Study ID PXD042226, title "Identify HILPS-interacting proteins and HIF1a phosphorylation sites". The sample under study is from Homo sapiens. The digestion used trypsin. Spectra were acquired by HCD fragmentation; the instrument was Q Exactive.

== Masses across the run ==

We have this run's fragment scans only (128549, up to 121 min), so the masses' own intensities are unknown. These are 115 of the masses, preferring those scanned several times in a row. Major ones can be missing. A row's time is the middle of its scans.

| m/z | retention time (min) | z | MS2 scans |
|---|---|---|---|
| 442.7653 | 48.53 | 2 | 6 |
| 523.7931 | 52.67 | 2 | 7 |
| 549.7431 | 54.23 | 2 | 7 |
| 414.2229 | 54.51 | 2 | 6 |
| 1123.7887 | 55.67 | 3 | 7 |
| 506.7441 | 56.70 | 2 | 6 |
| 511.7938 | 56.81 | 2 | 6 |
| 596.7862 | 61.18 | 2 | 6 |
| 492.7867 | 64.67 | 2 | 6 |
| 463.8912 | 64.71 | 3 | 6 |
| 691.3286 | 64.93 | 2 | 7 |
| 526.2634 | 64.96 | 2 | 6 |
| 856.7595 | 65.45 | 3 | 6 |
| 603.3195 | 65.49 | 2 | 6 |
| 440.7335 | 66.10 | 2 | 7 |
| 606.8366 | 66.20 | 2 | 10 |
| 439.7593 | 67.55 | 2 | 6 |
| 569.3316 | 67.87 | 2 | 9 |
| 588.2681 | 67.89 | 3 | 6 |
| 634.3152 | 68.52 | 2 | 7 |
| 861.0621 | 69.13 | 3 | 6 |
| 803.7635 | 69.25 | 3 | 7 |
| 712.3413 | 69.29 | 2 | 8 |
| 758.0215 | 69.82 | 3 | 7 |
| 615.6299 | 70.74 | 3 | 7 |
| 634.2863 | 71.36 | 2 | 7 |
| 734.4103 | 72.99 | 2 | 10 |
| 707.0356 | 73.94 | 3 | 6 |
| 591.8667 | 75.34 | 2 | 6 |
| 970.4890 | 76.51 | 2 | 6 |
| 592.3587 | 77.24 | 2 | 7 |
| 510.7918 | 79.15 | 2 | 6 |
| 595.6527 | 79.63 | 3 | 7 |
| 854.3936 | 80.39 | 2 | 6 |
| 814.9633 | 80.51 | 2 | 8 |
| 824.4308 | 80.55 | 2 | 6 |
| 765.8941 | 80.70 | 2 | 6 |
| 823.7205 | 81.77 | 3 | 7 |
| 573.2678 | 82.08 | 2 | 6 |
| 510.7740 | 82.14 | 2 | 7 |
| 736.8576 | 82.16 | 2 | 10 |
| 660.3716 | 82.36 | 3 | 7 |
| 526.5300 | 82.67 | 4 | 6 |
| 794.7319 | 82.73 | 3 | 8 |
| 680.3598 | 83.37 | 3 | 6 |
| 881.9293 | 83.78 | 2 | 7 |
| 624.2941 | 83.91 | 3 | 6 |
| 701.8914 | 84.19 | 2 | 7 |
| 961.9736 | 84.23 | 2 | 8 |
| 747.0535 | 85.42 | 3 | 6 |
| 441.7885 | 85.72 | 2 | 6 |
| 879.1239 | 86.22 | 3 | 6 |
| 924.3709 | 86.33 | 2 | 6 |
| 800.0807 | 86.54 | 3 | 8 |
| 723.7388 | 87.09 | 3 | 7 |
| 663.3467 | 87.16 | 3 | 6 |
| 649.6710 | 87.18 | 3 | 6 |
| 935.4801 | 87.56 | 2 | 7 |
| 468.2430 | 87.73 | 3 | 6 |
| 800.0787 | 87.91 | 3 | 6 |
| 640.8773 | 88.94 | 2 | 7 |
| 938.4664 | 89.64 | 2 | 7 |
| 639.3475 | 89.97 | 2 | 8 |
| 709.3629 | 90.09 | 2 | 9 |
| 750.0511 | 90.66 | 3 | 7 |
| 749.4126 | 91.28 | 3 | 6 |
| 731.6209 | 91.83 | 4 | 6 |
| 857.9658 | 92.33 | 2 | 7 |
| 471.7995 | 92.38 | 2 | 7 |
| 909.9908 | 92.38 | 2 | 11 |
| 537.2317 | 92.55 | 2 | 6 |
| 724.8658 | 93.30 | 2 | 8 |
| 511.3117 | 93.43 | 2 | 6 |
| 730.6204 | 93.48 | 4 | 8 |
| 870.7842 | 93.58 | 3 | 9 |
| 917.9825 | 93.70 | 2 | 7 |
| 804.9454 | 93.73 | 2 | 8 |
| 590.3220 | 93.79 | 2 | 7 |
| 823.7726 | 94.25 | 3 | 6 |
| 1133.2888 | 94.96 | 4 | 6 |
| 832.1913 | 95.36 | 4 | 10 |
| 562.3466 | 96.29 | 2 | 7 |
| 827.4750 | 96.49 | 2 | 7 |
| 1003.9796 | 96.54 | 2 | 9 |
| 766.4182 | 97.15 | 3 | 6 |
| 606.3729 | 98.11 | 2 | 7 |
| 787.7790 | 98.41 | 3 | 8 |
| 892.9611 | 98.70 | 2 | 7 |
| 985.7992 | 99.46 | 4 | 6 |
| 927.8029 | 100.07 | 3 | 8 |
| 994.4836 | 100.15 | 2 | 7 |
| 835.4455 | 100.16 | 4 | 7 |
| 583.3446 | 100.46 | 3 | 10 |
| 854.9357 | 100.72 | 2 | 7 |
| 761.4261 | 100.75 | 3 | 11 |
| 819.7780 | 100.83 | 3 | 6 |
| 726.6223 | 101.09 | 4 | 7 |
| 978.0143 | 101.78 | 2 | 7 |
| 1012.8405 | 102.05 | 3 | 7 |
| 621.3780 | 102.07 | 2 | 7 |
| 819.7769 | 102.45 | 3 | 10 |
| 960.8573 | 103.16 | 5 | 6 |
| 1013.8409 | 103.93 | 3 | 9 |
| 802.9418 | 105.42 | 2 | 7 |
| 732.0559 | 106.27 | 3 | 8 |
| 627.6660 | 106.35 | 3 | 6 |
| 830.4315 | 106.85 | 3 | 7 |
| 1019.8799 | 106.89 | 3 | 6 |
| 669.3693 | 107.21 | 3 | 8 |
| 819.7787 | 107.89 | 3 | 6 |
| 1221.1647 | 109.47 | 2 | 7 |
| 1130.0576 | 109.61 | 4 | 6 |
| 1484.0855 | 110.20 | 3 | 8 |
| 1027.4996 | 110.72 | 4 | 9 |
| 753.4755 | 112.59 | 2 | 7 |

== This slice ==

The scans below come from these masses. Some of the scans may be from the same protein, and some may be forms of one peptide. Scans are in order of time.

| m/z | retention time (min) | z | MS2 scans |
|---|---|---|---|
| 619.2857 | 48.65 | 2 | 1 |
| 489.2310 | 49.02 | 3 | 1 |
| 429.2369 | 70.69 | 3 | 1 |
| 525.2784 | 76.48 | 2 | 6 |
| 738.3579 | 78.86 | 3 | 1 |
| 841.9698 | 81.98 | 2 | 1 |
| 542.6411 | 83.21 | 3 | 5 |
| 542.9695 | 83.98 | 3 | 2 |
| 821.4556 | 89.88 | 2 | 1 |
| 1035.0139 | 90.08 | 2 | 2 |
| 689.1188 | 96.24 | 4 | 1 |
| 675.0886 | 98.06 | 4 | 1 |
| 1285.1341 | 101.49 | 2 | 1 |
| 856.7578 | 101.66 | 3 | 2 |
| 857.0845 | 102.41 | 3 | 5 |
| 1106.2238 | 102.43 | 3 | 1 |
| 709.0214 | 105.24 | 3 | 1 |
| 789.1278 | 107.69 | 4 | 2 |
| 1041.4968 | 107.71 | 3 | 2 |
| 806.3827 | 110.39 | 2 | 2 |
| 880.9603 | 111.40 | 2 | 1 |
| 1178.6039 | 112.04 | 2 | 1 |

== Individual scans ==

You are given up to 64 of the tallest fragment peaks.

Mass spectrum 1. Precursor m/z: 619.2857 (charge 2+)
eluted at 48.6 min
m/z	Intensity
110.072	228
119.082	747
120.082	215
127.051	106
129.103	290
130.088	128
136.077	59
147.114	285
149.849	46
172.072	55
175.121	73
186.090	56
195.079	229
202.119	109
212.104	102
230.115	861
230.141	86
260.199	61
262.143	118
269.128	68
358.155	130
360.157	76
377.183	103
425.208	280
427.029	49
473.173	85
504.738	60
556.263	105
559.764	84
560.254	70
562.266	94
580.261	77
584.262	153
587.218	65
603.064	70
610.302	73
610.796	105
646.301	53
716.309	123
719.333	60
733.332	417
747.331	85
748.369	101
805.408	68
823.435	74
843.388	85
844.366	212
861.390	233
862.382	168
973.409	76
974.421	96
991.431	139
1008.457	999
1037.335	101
Labelled peaks: y1 at 147.114, y2 at 262.143, y3 at 425.208, y4 at 562.266, y6 at 733.332, y7 at 861.390, y8 at 1008.457, y8++ at 504.738, b2 at 230.115, b3 at 377.183, y1-H2O at 129.103, y1-NH3 at 130.088, y6-NH3 at 716.309, y7-H2O at 843.388, y7-NH3 at 844.366, y8-NH3 at 991.431, y9-H2O++ at 559.764, y9-NH3++ at 560.254, b2-H2O at 212.104, b3-NH3 at 360.157, a2 at 202.119, internal NG at 172.072, internal GHY at 358.155, Imm-H at 110.072, Imm-F at 120.082, Imm-Y at 136.077
Putative IDs:
1. TQFQNGHYDK [99%]

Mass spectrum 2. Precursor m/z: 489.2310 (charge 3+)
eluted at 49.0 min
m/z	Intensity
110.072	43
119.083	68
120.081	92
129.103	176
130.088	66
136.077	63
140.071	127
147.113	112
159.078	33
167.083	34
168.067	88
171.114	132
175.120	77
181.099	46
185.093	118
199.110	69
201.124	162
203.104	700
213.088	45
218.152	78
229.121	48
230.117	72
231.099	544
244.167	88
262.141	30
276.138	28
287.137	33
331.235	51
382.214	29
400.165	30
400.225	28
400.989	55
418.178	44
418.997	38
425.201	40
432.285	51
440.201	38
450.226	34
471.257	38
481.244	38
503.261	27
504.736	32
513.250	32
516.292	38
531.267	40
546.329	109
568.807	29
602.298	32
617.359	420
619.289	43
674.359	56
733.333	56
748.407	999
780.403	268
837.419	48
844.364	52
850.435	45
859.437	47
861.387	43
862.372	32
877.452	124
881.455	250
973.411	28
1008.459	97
Against scan 1, this peptide measures about 228.11 Da heavier. The peaks in common include that scan's y1, y2, y3, y6, y7, y8 and y8++.
Labelled peaks: y1 at 147.113, y2 at 262.141, y3 at 425.201, y5 at 619.289, y6 at 733.333, y7 at 861.387, y8 at 1008.459, y8++ at 504.736, b2 at 229.121, y1-H2O at 129.103, y1-NH3 at 130.088, y7-NH3 at 844.364, a2 at 201.124, Imm-H at 110.072, Imm-F at 120.081, Imm-Y at 136.077
Putative IDs:
1. VETQFQNGHYDK [90%]

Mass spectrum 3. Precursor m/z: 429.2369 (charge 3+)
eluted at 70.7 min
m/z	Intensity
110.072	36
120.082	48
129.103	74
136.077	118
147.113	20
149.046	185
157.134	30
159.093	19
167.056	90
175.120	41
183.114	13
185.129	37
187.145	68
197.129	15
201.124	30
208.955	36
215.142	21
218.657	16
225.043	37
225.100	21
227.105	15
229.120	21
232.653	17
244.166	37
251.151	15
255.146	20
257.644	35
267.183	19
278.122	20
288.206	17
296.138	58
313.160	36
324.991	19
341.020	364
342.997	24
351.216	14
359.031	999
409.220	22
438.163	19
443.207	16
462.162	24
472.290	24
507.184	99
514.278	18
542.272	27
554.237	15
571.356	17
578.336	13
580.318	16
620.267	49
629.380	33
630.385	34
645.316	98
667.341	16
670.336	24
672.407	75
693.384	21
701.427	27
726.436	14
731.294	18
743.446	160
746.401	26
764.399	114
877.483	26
Labelled peaks: y1 at 175.120, y2 at 288.206, y4 at 580.318, y5 at 667.341, y6 at 764.399, y7 at 877.483, b2 at 185.129, b4 at 409.220, y6-H2O at 746.401, a2 at 157.134, a3 at 244.166, Imm-H at 110.072, Imm-Y at 136.077
Putative IDs:
1. IASHLPSYELR [90%]

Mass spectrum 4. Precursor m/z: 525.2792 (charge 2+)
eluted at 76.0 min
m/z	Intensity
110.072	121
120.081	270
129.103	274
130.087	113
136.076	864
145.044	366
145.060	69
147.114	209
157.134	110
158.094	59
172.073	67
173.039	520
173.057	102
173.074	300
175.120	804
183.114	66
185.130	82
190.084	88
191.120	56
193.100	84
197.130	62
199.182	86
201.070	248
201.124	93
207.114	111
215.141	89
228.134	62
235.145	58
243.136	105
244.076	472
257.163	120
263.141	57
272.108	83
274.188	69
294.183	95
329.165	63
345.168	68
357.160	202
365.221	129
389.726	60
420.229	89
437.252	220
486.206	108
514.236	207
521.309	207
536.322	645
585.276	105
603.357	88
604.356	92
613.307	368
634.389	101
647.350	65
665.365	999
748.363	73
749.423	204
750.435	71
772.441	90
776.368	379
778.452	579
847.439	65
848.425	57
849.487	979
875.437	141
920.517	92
Labelled peaks: no assignments
Putative IDs: no reliable match

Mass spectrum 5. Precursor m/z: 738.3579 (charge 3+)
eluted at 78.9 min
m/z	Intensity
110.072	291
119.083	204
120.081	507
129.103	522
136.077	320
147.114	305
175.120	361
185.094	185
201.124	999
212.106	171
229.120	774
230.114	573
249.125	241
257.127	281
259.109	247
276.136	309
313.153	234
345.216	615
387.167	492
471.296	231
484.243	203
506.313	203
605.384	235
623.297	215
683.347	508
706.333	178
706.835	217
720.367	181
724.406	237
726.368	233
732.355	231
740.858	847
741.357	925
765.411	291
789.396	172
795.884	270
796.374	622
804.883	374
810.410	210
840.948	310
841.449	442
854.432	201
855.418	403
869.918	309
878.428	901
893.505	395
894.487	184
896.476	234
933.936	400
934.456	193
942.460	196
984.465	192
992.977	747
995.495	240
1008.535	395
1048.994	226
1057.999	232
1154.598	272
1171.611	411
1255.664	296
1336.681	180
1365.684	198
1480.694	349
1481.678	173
Compared with scan 2, this peptide measures about 747.38 Da heavier. The peaks in common include scan 2's b2. Moved by the same mass, divided by the ion's charge: that scan's y6 to 1480.694 (y12 here), y8++ to 878.428 (y14++ here).
Labelled peaks: y1 at 175.120, y4 at 506.313, y5 at 605.384, y6 at 765.411, y7 at 893.505, y8 at 1008.535, y9 at 1171.611, y11 at 1365.684, y11++ at 683.347, y12 at 1480.694, y12++ at 740.858, y13++ at 804.883, y14++ at 878.428, y15++ at 942.460, y16++ at 992.977, b2 at 229.120, y13-H2O++ at 795.884, y13-NH3++ at 796.374, y14-NH3++ at 869.918, y15-NH3++ at 933.936, y16-NH3++ at 984.465, y17-NH3++ at 1048.994, a2 at 201.124, precursor-H2O+++ at 732.355, internal TQ-H2O at 212.106, internal TQ at 230.114, internal QF at 276.136, Imm-H at 110.072, Imm-F at 120.081, Imm-Y at 136.077, y12++ isotope at 741.357
Putative IDs:
1. VETQFQN[+0.9840]GHYDKC[+57.0215]VFALR [99%]

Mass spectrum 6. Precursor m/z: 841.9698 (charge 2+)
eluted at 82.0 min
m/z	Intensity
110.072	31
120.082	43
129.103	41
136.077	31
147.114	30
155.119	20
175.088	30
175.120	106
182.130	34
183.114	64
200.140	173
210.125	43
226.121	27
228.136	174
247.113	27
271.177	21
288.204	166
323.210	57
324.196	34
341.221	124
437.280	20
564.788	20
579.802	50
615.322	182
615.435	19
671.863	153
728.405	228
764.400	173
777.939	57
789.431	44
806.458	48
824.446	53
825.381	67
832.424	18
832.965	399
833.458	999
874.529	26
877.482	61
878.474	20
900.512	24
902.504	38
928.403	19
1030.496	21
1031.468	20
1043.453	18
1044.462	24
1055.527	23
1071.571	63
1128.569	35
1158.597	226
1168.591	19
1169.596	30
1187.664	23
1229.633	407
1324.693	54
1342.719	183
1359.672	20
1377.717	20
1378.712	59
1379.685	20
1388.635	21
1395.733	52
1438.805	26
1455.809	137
Relative to scan 3, the neutral mass is about 397.24 Da heavier. Recurring here: that scan's y1, y2, y6 and y7. Shifted by that mass: scan 3's b4 to 806.458 (b7 here).
Labelled peaks: y1 at 175.120, y2 at 288.204, y6 at 764.400, y7 at 877.482, y8 at 1071.571, y9 at 1158.597, y9++ at 579.802, y10 at 1229.633, y10++ at 615.322, y11 at 1342.719, y11++ at 671.863, y12 at 1455.809, y12++ at 728.405, y13++ at 777.939, b2 at 228.136, b3 at 341.221, b7 at 806.458, b12 at 1395.733, y2-NH3 at 271.177, b2-H2O at 210.125, b3-H2O at 323.210, b3-NH3 at 324.196, b4-NH3 at 437.280, b7-NH3 at 789.431, b12-H2O at 1377.717, b12-NH3 at 1378.712, a2 at 200.140, precursor-H2O++ at 832.965, precursor-NH3++ at 833.458, Imm-H at 110.072, Imm-Y at 136.077
Putative IDs:
1. QVLIASH[+57.0215]LPSYELR [90%]

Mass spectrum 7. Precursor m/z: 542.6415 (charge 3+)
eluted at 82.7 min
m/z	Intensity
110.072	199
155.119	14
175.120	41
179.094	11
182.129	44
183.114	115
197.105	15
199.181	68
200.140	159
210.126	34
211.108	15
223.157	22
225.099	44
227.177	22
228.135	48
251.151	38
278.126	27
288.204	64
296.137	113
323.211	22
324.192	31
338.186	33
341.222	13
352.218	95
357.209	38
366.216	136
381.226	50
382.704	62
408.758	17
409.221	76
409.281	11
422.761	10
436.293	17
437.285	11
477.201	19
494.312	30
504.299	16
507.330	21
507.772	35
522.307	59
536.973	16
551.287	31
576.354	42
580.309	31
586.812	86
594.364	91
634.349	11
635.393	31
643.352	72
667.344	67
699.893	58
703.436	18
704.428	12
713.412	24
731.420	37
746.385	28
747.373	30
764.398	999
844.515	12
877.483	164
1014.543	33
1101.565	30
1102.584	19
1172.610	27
Relative to scan 6, this peptide measures about 57.02 Da lighter. Recurring here: scan 6's b2, b3, y1, y2, y6 and y7. Shifted by that mass, divided by the ion's charge: scan 6's y8 to 1014.543, y9 to 1101.565, y9++ to 551.287, y10 to 1172.610, y10++ to 586.812.
Labelled peaks: y1 at 175.120, y2 at 288.204, y4 at 580.309, y5 at 667.344, y6 at 764.398, y6++ at 382.704, y7 at 877.483, y8 at 1014.543, y8++ at 507.772, y9 at 1101.565, y9++ at 551.287, y10 at 1172.610, y10++ at 586.812, y11++ at 643.352, y12++ at 699.893, b2 at 228.135, b3 at 341.222, y6-H2O at 746.385, y6-NH3 at 747.373, y11-H2O++ at 634.349, b2-H2O at 210.126, b2-NH3 at 211.108, b3-H2O at 323.211, b3-NH3 at 324.192, b4-H2O at 436.293, b5-H2O at 507.330, b6-H2O at 594.364, b7-H2O at 731.420, b7-H2O++ at 366.216, b8-H2O at 844.515, b8-H2O++ at 422.761, a2 at 200.140, internal SH-CO at 197.105, internal LI-CO at 199.181, internal HL-CO at 223.157, internal SH at 225.099, internal LI at 227.177, internal HL at 251.151, internal ASH-H2O at 278.126, internal ASH at 296.137, internal SHL at 338.186, internal IASH at 409.221, internal PSYE at 477.201, Imm-H at 110.072
Putative IDs:
1. QVLIASHLPSYELR [99%]

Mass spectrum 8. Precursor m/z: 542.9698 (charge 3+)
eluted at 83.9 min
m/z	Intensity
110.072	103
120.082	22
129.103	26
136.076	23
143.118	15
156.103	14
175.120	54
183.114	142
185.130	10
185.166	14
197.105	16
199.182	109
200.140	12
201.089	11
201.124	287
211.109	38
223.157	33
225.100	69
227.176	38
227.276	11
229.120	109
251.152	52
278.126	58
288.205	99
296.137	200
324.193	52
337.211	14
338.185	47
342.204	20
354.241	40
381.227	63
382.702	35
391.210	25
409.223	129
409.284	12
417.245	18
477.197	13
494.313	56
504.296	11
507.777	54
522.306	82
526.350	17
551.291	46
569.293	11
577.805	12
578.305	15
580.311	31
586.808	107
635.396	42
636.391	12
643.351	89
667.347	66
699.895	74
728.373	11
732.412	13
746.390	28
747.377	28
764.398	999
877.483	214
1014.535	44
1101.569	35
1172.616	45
Against scan 7, the neutral mass is about 0.98 Da heavier. The peaks in common include that scan's y8, y8++, y9, y9++, y10, y10++, y11++ and y12++. Moved by the same mass: scan 7's b2 to 229.120, b3 to 342.204.
Labelled peaks: y1 at 175.120, y2 at 288.205, y3 at 417.245, y4 at 580.311, y5 at 667.347, y6 at 764.398, y6++ at 382.702, y7 at 877.483, y8 at 1014.535, y8++ at 507.777, y9 at 1101.569, y9++ at 551.291, y10 at 1172.616, y10++ at 586.808, y11++ at 643.351, y12++ at 699.895, b2 at 229.120, b3 at 342.204, y6-H2O at 746.390, y6-NH3 at 747.377, y10-H2O++ at 577.805, b2-H2O at 211.109, b3-H2O at 324.193, b7-H2O at 732.412, a2 at 201.124, internal IA at 185.130, internal SH-CO at 197.105, internal LI-CO at 199.182, internal HL-CO at 223.157, internal SH at 225.100, internal LI at 227.176, internal HL at 251.152, internal ASH-H2O at 278.126, internal ASH at 296.137, internal SHL at 338.185, internal IASH at 409.223, internal PSYE at 477.197, Imm-H at 110.072, Imm-Y at 136.076, y10-H2O++ isotope at 578.305
Putative IDs:
1. Q[+0.9840]VLIASHLPSYELR [99%]

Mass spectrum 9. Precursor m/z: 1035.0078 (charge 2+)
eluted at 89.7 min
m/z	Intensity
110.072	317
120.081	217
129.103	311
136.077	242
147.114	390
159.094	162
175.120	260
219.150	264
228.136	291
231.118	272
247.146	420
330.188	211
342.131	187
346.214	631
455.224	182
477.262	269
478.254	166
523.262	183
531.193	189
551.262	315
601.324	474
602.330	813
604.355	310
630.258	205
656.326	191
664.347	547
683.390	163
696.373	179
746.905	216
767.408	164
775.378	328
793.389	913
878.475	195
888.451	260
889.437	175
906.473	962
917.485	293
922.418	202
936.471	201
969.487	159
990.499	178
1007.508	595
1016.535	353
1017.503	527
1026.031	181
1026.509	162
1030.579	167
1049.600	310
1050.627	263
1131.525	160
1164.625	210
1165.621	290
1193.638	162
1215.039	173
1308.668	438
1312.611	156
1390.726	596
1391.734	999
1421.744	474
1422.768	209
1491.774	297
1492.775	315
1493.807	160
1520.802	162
Labelled peaks: y1 at 147.114, y6 at 683.390, y8 at 917.485, y9 at 1030.579, y10 at 1193.638, y11 at 1308.668, y12 at 1421.744, y13 at 1520.802, y1-H2O at 129.103, b5-H2O at 531.193, b6-H2O at 630.258, precursor-NH3++ at 1026.509, Imm-H at 110.072, Imm-F at 120.081, Imm-Y at 136.077
Putative IDs:
1. SDMNTVLN[+0.9840]YIFSHAQVTK [90%]

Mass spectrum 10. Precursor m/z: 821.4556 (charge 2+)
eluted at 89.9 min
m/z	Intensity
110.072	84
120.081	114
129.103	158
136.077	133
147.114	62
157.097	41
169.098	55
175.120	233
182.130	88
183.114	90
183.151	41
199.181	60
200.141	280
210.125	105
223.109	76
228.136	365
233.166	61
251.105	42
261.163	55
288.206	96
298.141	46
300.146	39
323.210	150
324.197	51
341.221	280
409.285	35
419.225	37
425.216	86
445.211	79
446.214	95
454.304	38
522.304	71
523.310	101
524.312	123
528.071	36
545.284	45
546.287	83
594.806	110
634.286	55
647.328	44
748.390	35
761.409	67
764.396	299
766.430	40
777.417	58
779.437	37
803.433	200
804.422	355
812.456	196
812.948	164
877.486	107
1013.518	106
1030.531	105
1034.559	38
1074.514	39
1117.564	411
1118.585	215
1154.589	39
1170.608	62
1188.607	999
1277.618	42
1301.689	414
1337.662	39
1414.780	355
Against scan 7, the neutral mass is about 15.99 Da heavier. Shared peaks include that scan's b2, b3, y1, y2, y6 and y7. Shifted by that mass, divided by the ion's charge: scan 7's y8 to 1030.531, y9 to 1117.564, y10 to 1188.607, y10++ to 594.806.
Labelled peaks: y1 at 175.120, y2 at 288.206, y6 at 764.396, y7 at 877.486, y8 at 1030.531, y9 at 1117.564, y10 at 1188.607, y10++ at 594.806, y11 at 1301.689, y12 at 1414.780, b2 at 228.136, b3 at 341.221, b4 at 454.304, y8-NH3 at 1013.518, y10-H2O at 1170.608, b2-H2O at 210.125, b3-H2O at 323.210, b3-NH3 at 324.197, b7-NH3 at 748.390, b12-NH3 at 1337.662, a2 at 200.141, precursor-H2O++ at 812.456, precursor-NH3++ at 812.948, internal SY-CO at 223.109, internal SY at 251.105, internal IASH[+15.9949] at 425.216, Imm-H at 110.072, Imm-Y at 136.077
Putative IDs:
1. QVLIASH[+15.9949]LPSYELR [90%]

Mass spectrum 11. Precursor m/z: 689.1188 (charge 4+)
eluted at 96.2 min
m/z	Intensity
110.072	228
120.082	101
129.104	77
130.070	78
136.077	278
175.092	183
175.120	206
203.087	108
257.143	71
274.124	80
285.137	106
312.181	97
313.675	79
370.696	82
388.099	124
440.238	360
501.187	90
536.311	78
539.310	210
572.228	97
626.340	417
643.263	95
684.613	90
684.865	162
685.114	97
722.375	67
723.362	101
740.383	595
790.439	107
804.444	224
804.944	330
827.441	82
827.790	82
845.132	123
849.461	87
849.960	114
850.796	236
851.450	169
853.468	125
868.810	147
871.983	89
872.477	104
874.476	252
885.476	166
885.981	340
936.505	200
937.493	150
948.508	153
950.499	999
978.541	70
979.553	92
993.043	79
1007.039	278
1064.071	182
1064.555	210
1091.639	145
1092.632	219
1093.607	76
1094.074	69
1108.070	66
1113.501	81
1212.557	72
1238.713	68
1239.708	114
Labelled peaks: y1 at 175.120, y2 at 312.181, y3 at 440.238, y4 at 539.310, y5 at 626.340, y5++ at 313.675, y6 at 740.383, y6++ at 370.696, y7 at 853.468, y21+++ at 850.796, y22+++ at 874.476, b2 at 203.087, b3 at 274.124, b14++ at 804.444, b15++ at 885.981, b16++ at 950.499, b17++ at 1007.039, b18++ at 1064.071, y6-H2O at 722.375, y6-NH3 at 723.362, y14-H2O++ at 851.450, a2 at 175.092, precursor-NH3++++ at 684.613, Imm-H at 110.072, Imm-Y at 136.077, precursor-NH3++++ isotope at 684.865, precursor-NH3++++ 2nd isotope at 685.114, b14++ isotope at 804.944
Putative IDs:
1. MAALEVYVRRAYIAYELNSVQHR at M+1 [99%]

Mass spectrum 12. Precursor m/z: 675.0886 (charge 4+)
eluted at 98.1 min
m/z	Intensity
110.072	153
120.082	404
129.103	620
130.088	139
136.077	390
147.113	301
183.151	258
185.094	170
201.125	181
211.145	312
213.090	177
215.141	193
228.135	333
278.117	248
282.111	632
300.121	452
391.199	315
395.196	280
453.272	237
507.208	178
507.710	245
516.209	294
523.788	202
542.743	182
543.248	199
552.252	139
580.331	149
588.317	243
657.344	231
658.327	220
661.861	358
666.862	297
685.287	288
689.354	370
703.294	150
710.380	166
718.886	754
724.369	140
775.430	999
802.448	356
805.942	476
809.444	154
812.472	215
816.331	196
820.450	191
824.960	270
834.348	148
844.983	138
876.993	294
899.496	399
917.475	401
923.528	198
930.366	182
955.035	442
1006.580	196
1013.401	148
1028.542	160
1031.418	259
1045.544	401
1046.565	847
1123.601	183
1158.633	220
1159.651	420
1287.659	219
Labelled peaks: y1 at 147.113, y7 at 812.472, y8 at 899.496, y9 at 1046.565, y9++ at 523.788, y10 at 1159.651, y10++ at 580.331, y11++ at 661.861, y12++ at 718.886, y13++ at 775.430, y14++ at 824.960, b6 at 703.294, y1-H2O at 129.103, y1-NH3 at 130.088, y12-NH3++ at 710.380, b6-H2O at 685.287, b7-H2O at 816.331, b8-H2O at 930.366, b9-H2O at 1031.418, b9-H2O++ at 516.209, internal TV at 201.125, internal LN at 228.135, internal NY at 278.117, internal LNY at 391.199, Imm-H at 110.072, Imm-F at 120.082, Imm-Y at 136.077
Putative IDs:
1. EENKSDMNTVLNYIFSHAQ[+0.9840]VTKK [80%]

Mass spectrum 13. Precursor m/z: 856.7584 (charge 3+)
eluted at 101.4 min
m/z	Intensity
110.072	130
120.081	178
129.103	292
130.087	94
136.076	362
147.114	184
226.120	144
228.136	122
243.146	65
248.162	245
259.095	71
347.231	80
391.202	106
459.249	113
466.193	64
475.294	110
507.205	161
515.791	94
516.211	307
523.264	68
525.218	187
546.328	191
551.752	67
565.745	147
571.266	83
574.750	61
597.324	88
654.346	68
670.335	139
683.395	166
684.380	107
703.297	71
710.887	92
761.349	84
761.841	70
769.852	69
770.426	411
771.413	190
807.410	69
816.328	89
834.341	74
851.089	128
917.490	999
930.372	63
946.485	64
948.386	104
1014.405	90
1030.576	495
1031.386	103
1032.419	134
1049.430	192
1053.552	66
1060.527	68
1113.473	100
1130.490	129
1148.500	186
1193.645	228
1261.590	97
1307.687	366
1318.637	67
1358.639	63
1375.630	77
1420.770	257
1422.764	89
Compared with scan 9, this peptide measures about 499.25 Da heavier. Recurring here: scan 9's y1, y6, y8, y9 and y10.
Labelled peaks: y1 at 147.114, y2 at 248.162, y3 at 347.231, y4 at 475.294, y5 at 546.328, y6 at 683.395, y7 at 770.426, y8 at 917.490, y8++ at 459.249, y9 at 1030.576, y9++ at 515.791, y10 at 1193.645, y10++ at 597.324, y11 at 1307.687, y11++ at 654.346, y12 at 1420.770, y12++ at 710.887, b2 at 259.095, b6 at 703.297, b7 at 834.341, b8 at 948.386, b9 at 1049.430, b9++ at 525.218, b10 at 1148.500, b10++ at 574.750, b11 at 1261.590, b12 at 1375.630, b13++ at 769.852, y1-H2O at 129.103, y1-NH3 at 130.087, b7-H2O at 816.328, b8-H2O at 930.372, b9-H2O++ at 516.211, b10-H2O at 1130.490, b10-H2O++ at 565.745, precursor-NH3+++ at 851.089, internal LN at 228.136, internal NK at 243.146, internal LNY at 391.202, Imm-H at 110.072, Imm-F at 120.081, Imm-Y at 136.076
Putative IDs:
1. EENKSDMNTVLNYIFSHAQVTK [99%]

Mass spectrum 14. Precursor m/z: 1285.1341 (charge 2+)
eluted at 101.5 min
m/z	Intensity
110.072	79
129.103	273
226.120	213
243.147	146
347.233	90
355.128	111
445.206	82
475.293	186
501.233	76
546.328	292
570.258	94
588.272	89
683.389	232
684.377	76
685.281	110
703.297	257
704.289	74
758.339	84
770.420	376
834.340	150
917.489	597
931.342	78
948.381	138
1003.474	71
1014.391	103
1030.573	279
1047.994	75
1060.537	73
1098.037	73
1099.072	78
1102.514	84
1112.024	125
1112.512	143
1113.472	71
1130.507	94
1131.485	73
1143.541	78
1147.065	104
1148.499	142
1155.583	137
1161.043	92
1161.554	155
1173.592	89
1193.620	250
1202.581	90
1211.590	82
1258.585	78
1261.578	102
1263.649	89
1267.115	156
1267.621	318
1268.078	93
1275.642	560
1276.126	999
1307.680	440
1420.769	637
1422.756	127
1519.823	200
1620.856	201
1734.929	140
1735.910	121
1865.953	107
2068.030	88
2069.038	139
Labelled peaks: y3 at 347.233, y4 at 475.293, y5 at 546.328, y6 at 683.389, y7 at 770.420, y8 at 917.489, y9 at 1030.573, y10 at 1193.620, y11 at 1307.680, y12 at 1420.769, y13 at 1519.823, y15 at 1734.929, y16 at 1865.953, y18 at 2068.030, y20++ at 1155.583, b4 at 501.233, b5 at 588.272, b6 at 703.297, b7 at 834.340, b8 at 948.381, b10 at 1148.499, b11 at 1261.578, b20++ at 1161.043, b21++ at 1211.590, y1-H2O at 129.103, y20-NH3++ at 1147.065, b3-H2O at 355.128, b5-H2O at 570.258, b6-H2O at 685.281, b8-NH3 at 931.342, b10-NH3 at 1131.485, b17-NH3++ at 1003.474, b19-H2O++ at 1102.514, b21-H2O++ at 1202.581, precursor-H2O++ at 1275.642, precursor-NH3++ at 1276.126, internal NK at 243.147, internal NKSD at 445.206, Imm-H at 110.072, b20++ isotope at 1161.554, y18 isotope at 2069.038
Putative IDs:
1. EENKSDMNTVLNYIFSHAQVTK at M+1 [99%]

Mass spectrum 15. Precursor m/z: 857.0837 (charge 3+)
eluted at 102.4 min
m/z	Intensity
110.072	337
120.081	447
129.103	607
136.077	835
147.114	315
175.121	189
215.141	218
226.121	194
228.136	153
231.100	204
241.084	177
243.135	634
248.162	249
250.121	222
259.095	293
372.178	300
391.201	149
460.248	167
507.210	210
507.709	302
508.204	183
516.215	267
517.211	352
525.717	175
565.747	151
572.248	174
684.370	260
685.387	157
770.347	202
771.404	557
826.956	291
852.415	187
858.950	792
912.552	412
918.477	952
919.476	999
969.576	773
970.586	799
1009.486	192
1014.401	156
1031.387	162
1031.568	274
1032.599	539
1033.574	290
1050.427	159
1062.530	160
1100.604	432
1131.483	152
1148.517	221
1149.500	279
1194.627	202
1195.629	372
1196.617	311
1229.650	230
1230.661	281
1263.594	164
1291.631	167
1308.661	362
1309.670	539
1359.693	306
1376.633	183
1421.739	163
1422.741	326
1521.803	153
Compared with scan 13, the neutral mass is about 0.98 Da heavier. Shared peaks include scan 13's b2, y1 and y2. Shifted by that mass: scan 13's y6 to 684.370, y7 to 771.404, y8 to 918.477, y9 to 1031.568, y10 to 1194.627.
Labelled peaks: y1 at 147.114, y2 at 248.162, y6 at 684.370, y7 at 771.404, y8 at 918.477, y9 at 1031.568, y10 at 1194.627, y11 at 1308.661, y12 at 1421.739, b2 at 259.095, y1-H2O at 129.103, y11-NH3 at 1291.631, b2-H2O at 241.084, b9-H2O++ at 516.215, b10-NH3 at 1131.483, b10-H2O++ at 565.747, a2 at 231.100, internal LNY at 391.201, Imm-H at 110.072, Imm-F at 120.081, Imm-Y at 136.077, y8 isotope at 919.476, y11 isotope at 1309.670
Putative IDs:
1. EENKSDMNTVLNYIFSHAQ[+0.9840]VTK [85%]

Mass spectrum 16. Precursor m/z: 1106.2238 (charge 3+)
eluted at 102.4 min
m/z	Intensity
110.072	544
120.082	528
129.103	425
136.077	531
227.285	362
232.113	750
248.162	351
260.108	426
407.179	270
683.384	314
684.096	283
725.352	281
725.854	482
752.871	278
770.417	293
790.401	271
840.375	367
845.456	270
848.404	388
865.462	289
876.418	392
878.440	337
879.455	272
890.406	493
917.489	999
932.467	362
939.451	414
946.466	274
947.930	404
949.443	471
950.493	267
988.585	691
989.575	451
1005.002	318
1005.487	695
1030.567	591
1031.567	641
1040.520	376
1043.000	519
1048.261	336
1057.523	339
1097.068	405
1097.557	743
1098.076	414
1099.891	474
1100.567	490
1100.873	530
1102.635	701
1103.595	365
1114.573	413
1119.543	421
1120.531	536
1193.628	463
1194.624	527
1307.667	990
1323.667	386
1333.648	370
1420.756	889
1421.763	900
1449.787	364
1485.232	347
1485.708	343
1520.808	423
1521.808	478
Labelled peaks: y2 at 248.162, y6 at 683.384, y7 at 770.417, y8 at 917.489, y9 at 1030.567, y10 at 1193.628, y11 at 1307.667, y12 at 1420.756, b2 at 260.108, b3 at 407.179, b8 at 1005.487, b9 at 1119.543, b12++ at 725.352, b16++ at 947.930, y1-H2O at 129.103, a2 at 232.113, precursor-NH3+++ at 1099.891, Imm-H at 110.072, Imm-F at 120.082, Imm-Y at 136.077, b12++ isotope at 725.854, y9 isotope at 1031.567, y10 isotope at 1194.624, y12 isotope at 1421.763
Putative IDs:
1. C[+57.0215]VFALREENKSDMNTVLNYIFSHAQVTK at M+2 [85%]

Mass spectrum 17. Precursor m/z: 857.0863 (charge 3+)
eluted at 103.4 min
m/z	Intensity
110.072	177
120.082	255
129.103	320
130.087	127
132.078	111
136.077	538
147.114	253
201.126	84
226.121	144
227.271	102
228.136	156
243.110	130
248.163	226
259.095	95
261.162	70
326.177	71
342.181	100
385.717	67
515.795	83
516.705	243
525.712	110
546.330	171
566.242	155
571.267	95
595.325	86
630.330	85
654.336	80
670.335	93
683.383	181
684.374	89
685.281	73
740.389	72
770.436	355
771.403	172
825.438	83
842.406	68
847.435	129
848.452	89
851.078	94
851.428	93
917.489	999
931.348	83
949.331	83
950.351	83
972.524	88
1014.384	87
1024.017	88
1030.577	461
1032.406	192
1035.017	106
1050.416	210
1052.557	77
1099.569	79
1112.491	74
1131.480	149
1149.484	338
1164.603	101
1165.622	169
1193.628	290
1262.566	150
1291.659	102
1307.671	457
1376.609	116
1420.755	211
Same precursor as scan 15. A modification may sit on another residue here, which would move the fragments between the two sites. Recurring here: scan 15's b2, y1 and y2.
Labelled peaks: y1 at 147.114, y2 at 248.163, y5 at 546.330, y6 at 683.383, y7 at 770.436, y7++ at 385.717, y8 at 917.489, y9 at 1030.577, y9++ at 515.795, y10 at 1193.628, y11 at 1307.671, y11++ at 654.336, y12 at 1420.755, y18++ at 1035.017, b2 at 259.095, b9 at 1050.416, b9++ at 525.712, b10 at 1149.484, b11 at 1262.566, b12 at 1376.609, y1-H2O at 129.103, y1-NH3 at 130.087, b6-H2O at 685.281, b8-H2O at 931.348, b9-H2O at 1032.406, b9-H2O++ at 516.705, b10-H2O at 1131.480, b10-H2O++ at 566.242, precursor-H2O+++ at 851.078, precursor-NH3+++ at 851.428, internal TV at 201.126, internal LN at 228.136, internal IF at 261.162, Imm-H at 110.072, Imm-F at 120.082, Imm-Y at 136.077
Putative IDs:
1. EENKSDMN[+0.9840]TVLNYIFSHAQVTK [90%]

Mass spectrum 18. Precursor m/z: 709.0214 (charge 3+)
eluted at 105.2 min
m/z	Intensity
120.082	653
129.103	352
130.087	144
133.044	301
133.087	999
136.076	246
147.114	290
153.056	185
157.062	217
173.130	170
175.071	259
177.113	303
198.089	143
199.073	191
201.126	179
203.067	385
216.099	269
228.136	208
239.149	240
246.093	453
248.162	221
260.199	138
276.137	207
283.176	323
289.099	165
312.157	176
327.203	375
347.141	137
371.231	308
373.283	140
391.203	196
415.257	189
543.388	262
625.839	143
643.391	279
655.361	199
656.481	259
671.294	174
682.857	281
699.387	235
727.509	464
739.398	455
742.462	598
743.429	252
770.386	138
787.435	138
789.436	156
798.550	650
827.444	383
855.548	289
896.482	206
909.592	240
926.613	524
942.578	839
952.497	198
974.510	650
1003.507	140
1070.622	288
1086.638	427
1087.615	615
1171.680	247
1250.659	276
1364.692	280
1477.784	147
Compared with scan 9, the neutral mass is about 56.04 Da heavier. Recurring here: scan 9's y1. Moved by the same mass: that scan's y11 to 1364.692, y12 to 1477.784.
Labelled peaks: y1 at 147.114, y2 at 248.162, y7 at 827.444, y8 at 974.510, y10 at 1250.659, y10++ at 625.839, y11 at 1364.692, y11++ at 682.857, y12 at 1477.784, y12++ at 739.398, y15++ at 896.482, b2 at 203.067, y1-H2O at 129.103, y1-NH3 at 130.087, a2 at 175.071, internal VLN at 327.203, internal MNT at 347.141, internal LNY at 391.203, Imm-F at 120.082, Imm-Y at 136.076
Putative IDs:
1. SDMNTVLNYIFSH[+57.0215]AQVTK [70%]

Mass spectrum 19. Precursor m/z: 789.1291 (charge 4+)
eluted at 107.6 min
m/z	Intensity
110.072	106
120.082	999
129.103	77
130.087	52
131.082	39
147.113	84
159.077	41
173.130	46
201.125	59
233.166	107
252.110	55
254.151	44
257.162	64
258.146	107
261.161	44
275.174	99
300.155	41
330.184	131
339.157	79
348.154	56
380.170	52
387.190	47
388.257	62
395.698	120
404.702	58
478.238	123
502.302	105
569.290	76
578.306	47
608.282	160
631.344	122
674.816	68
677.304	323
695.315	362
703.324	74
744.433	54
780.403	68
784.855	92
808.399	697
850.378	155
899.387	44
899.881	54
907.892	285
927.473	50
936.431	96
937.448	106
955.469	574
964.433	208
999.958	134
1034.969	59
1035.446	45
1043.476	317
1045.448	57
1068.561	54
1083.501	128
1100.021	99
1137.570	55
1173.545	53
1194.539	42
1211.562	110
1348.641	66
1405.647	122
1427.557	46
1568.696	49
Labelled peaks: y1 at 147.113, y2 at 275.174, y3 at 388.257, y4 at 502.302, y5 at 631.344, y6 at 744.433, y13++ at 850.378, y14++ at 907.892, y15++ at 964.433, y16++ at 999.958, y17++ at 1043.476, y18++ at 1100.021, y19++ at 1173.545, b2 at 252.110, b3 at 380.170, b5 at 608.282, b6 at 695.315, b7 at 808.399, b7++ at 404.702, b8 at 955.469, b8++ at 478.238, b9 at 1068.561, y1-H2O at 129.103, y1-NH3 at 130.087, y2-H2O at 257.162, y2-NH3 at 258.146, y14-NH3++ at 899.387, y17-NH3++ at 1034.969, b6-H2O at 677.304, b6-H2O++ at 339.157, b7-H2O++ at 395.698, b8-H2O at 937.448, b10-H2O at 1137.570, b10-H2O++ at 569.290, a7 at 780.403, a8 at 927.473, internal SA-CO at 131.082, internal SA at 159.077, internal SI-CO at 173.130, internal SI at 201.125, internal IF-CO at 233.166, internal IF at 261.161, internal AID at 300.155, internal SAID at 387.190, Imm-H at 110.072, Imm-F at 120.082, y14-NH3++ isotope at 899.881
Putative IDs:
1. HNQVESIFLSAIDM[+15.9949]YGH[+15.9949]QFC[+57.0215]IENLQK [70%]

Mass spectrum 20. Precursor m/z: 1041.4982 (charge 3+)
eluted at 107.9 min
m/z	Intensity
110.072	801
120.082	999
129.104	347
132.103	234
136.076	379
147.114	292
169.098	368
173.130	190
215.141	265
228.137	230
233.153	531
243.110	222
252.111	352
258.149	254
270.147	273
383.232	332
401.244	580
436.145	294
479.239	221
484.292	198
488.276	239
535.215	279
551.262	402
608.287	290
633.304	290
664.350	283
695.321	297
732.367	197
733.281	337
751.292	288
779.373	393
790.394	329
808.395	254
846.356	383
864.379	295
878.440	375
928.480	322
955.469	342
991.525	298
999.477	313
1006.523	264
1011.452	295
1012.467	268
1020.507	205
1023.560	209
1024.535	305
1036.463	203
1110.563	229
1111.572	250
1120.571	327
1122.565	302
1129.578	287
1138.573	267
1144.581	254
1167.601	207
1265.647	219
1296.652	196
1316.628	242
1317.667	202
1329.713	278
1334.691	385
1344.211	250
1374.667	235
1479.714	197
Labelled peaks: y1 at 147.114, y11 at 1374.667, b2 at 252.111, b4 at 479.239, b5 at 608.287, b6 at 695.321, b7 at 808.395, b8 at 955.469, b18++ at 1036.463, y1-H2O at 129.104, y2-NH3 at 258.149, y4-H2O at 484.292, b7-H2O at 790.394, b10-NH3 at 1138.573, b25-H2O++ at 1479.714, Imm-H at 110.072, Imm-F at 120.082, Imm-Y at 136.076
Putative IDs:
1. HNQVESIFLSAIDMYGHQ[+0.9840]FC[+57.0215]IENLQK [35%]
2. HNQVESIFLSAIDMYGHQFC[+57.0215]IENLQ[+0.9840]K [25%]
3. HNQVESIFLSAIDMYGHQFC[+57.0215]IEN[+0.9840]LQK [15%]

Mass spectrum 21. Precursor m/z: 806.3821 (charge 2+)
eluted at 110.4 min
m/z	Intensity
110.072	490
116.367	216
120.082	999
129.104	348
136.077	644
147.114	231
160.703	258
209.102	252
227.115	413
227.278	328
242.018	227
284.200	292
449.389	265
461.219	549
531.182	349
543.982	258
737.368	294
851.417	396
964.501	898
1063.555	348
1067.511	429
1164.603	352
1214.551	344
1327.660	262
Against scan 9, this peptide measures about 457.25 Da lighter. Shifted by that mass: scan 9's y11 to 851.417 (y7 here), y12 to 964.501 (y8 here), y13 to 1063.555 (y9 here).
Labelled peaks: y2 at 227.115, y4 at 461.219, y6 at 737.368, y7 at 851.417, y8 at 964.501, y9 at 1063.555, y10 at 1164.603, b5-H2O at 531.182, Imm-H at 110.072, Imm-F at 120.082, Imm-Y at 136.077
Putative IDs:
1. SDMNTVLNYIFSHA [99%]

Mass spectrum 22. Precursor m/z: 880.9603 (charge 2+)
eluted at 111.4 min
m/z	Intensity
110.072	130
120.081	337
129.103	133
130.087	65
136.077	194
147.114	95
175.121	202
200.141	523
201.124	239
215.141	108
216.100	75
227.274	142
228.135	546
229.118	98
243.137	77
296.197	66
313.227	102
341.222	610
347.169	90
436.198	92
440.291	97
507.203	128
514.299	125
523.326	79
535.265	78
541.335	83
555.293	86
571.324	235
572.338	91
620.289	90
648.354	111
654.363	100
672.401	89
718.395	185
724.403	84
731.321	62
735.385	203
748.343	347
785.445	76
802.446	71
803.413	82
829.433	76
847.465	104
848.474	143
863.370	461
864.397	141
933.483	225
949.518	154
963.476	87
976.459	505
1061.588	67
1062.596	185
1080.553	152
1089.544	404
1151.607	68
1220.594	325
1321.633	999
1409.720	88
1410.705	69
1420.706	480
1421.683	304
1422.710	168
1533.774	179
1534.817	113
Labelled peaks: y3 at 347.169, y4 at 507.203, y5 at 620.289, y6 at 748.343, y7 at 863.370, y8 at 976.459, y9 at 1089.544, y10 at 1220.594, y11 at 1321.633, y12 at 1420.706, y13 at 1533.774, b2 at 228.135, b3 at 341.222, b4 at 440.291, b5 at 541.335, y6-NH3 at 731.321, b5-H2O at 523.326, b6-H2O at 654.363, a2 at 200.141, a3 at 313.227, internal VT at 201.124, internal ID at 229.118
Putative IDs:
1. NLLVTMLIDQLC[+57.0215]GRD [99%]

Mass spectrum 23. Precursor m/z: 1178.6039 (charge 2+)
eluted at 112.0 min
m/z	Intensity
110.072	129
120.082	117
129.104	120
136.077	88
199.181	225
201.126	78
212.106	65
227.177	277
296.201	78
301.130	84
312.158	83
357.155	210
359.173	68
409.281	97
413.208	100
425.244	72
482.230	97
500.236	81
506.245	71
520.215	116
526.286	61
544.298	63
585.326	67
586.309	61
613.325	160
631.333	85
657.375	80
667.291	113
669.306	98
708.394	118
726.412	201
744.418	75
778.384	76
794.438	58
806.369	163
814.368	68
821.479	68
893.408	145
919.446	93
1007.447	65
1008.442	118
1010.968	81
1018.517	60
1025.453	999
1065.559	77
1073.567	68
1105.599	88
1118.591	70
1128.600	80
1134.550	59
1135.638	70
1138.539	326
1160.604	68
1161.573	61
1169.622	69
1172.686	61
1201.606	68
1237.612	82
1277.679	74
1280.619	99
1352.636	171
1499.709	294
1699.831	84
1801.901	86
Labelled peaks: y3 at 357.155, y4 at 520.215, y5 at 667.291, y6 at 814.368, y8 at 1025.453, y9 at 1138.539, y10 at 1237.612, y11 at 1352.636, y12 at 1499.709, y14 at 1699.831, b2 at 227.177, b7 at 744.418, y8-H2O at 1007.447, y8-NH3 at 1008.442, b4-H2O at 409.281, b7-H2O at 726.412, a2 at 199.181, internal LS at 201.126, internal PN at 212.106, internal YH at 301.130, internal PNF at 359.173, internal DVLP at 425.244, internal PNFF at 506.245, internal PNFFY at 669.306, internal PNFFYH at 806.369, Imm-H at 110.072, Imm-F at 120.082, Imm-Y at 136.077
Putative IDs:
1. LILSETSIFDVLPNFFYHSN [99%]

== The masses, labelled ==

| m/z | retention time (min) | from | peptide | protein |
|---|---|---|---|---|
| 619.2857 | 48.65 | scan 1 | TQFQNGHYDK | ACACA |
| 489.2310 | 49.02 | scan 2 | VETQFQNGHYDK | ACACA |
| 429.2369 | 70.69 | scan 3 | IASHLPSYELR | ACACA (or a close relative) |
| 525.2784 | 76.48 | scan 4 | unknown | - |
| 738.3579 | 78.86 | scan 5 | VETQFQN[+0.9840]GHYDKC[+57.0215]VFALR | ACACA |
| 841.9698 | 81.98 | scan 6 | QVLIASH[+57.0215]LPSYELR | ACACA |
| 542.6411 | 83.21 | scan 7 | QVLIASHLPSYELR | ACACA |
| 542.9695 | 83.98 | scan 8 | Q[+0.9840]VLIASHLPSYELR | ACACA |
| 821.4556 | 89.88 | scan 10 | QVLIASH[+15.9949]LPSYELR | ACACA |
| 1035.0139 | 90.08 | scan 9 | SDMNTVLN[+0.9840]YIFSHAQVTK | ACACA |
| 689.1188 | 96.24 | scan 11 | MAALEVYVRRAYIAYELNSVQHR at M+1 | ACACA |
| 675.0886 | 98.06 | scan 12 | EENKSDMNTVLNYIFSHAQ[+0.9840]VTKK (uncertain) | ACACA, if the peptide is right |
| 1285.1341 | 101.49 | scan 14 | EENKSDMNTVLNYIFSHAQVTK at M+1 | ACACA |
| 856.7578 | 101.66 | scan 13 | EENKSDMNTVLNYIFSHAQVTK | ACACA |
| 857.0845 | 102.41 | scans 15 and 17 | EENKSDMN[+0.9840]TVLNYIFSHAQVTK | ACACA |
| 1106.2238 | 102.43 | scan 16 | C[+57.0215]VFALREENKSDMNTVLNYIFSHAQVTK at M+2 | ACACA |
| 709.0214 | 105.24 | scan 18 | SDMNTVLNYIFSH[+57.0215]AQVTK (uncertain) | ACACA, if the peptide is right |
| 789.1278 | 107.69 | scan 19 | HNQVESIFLSAIDM[+15.9949]YGH[+15.9949]QFC[+57.0215]IENLQK (uncertain) | ACACA, if the peptide is right |
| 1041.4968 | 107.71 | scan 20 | HNQVESIFLSAIDMYGHQ[+0.9840]FC[+57.0215]IENLQK (only a guess) | ACACA, if the peptide is right |
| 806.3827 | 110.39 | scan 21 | SDMNTVLNYIFSHA | ACACA |
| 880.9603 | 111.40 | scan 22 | NLLVTMLIDQLC[+57.0215]GRD | ACACA |
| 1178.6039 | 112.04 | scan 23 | LILSETSIFDVLPNFFYHSN | ACACA |

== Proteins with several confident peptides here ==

- Scans 1, 2, 3, 5, 6, 7, 8, 9, 10, 11, 13, 14, 15, 16, 17, 21, 22 and 23: 12 peptides of Acetyl-CoA carboxylase 1 (ACACA, Q13085). These scans cover residues 997-1036, 1038-1052, 1083-1096, 1123-1142 and 1147-1169 of its 2346 residues. 1 of the peptides could also come from a close relative. Scans 12, 18, 19 and 20 may belong here too.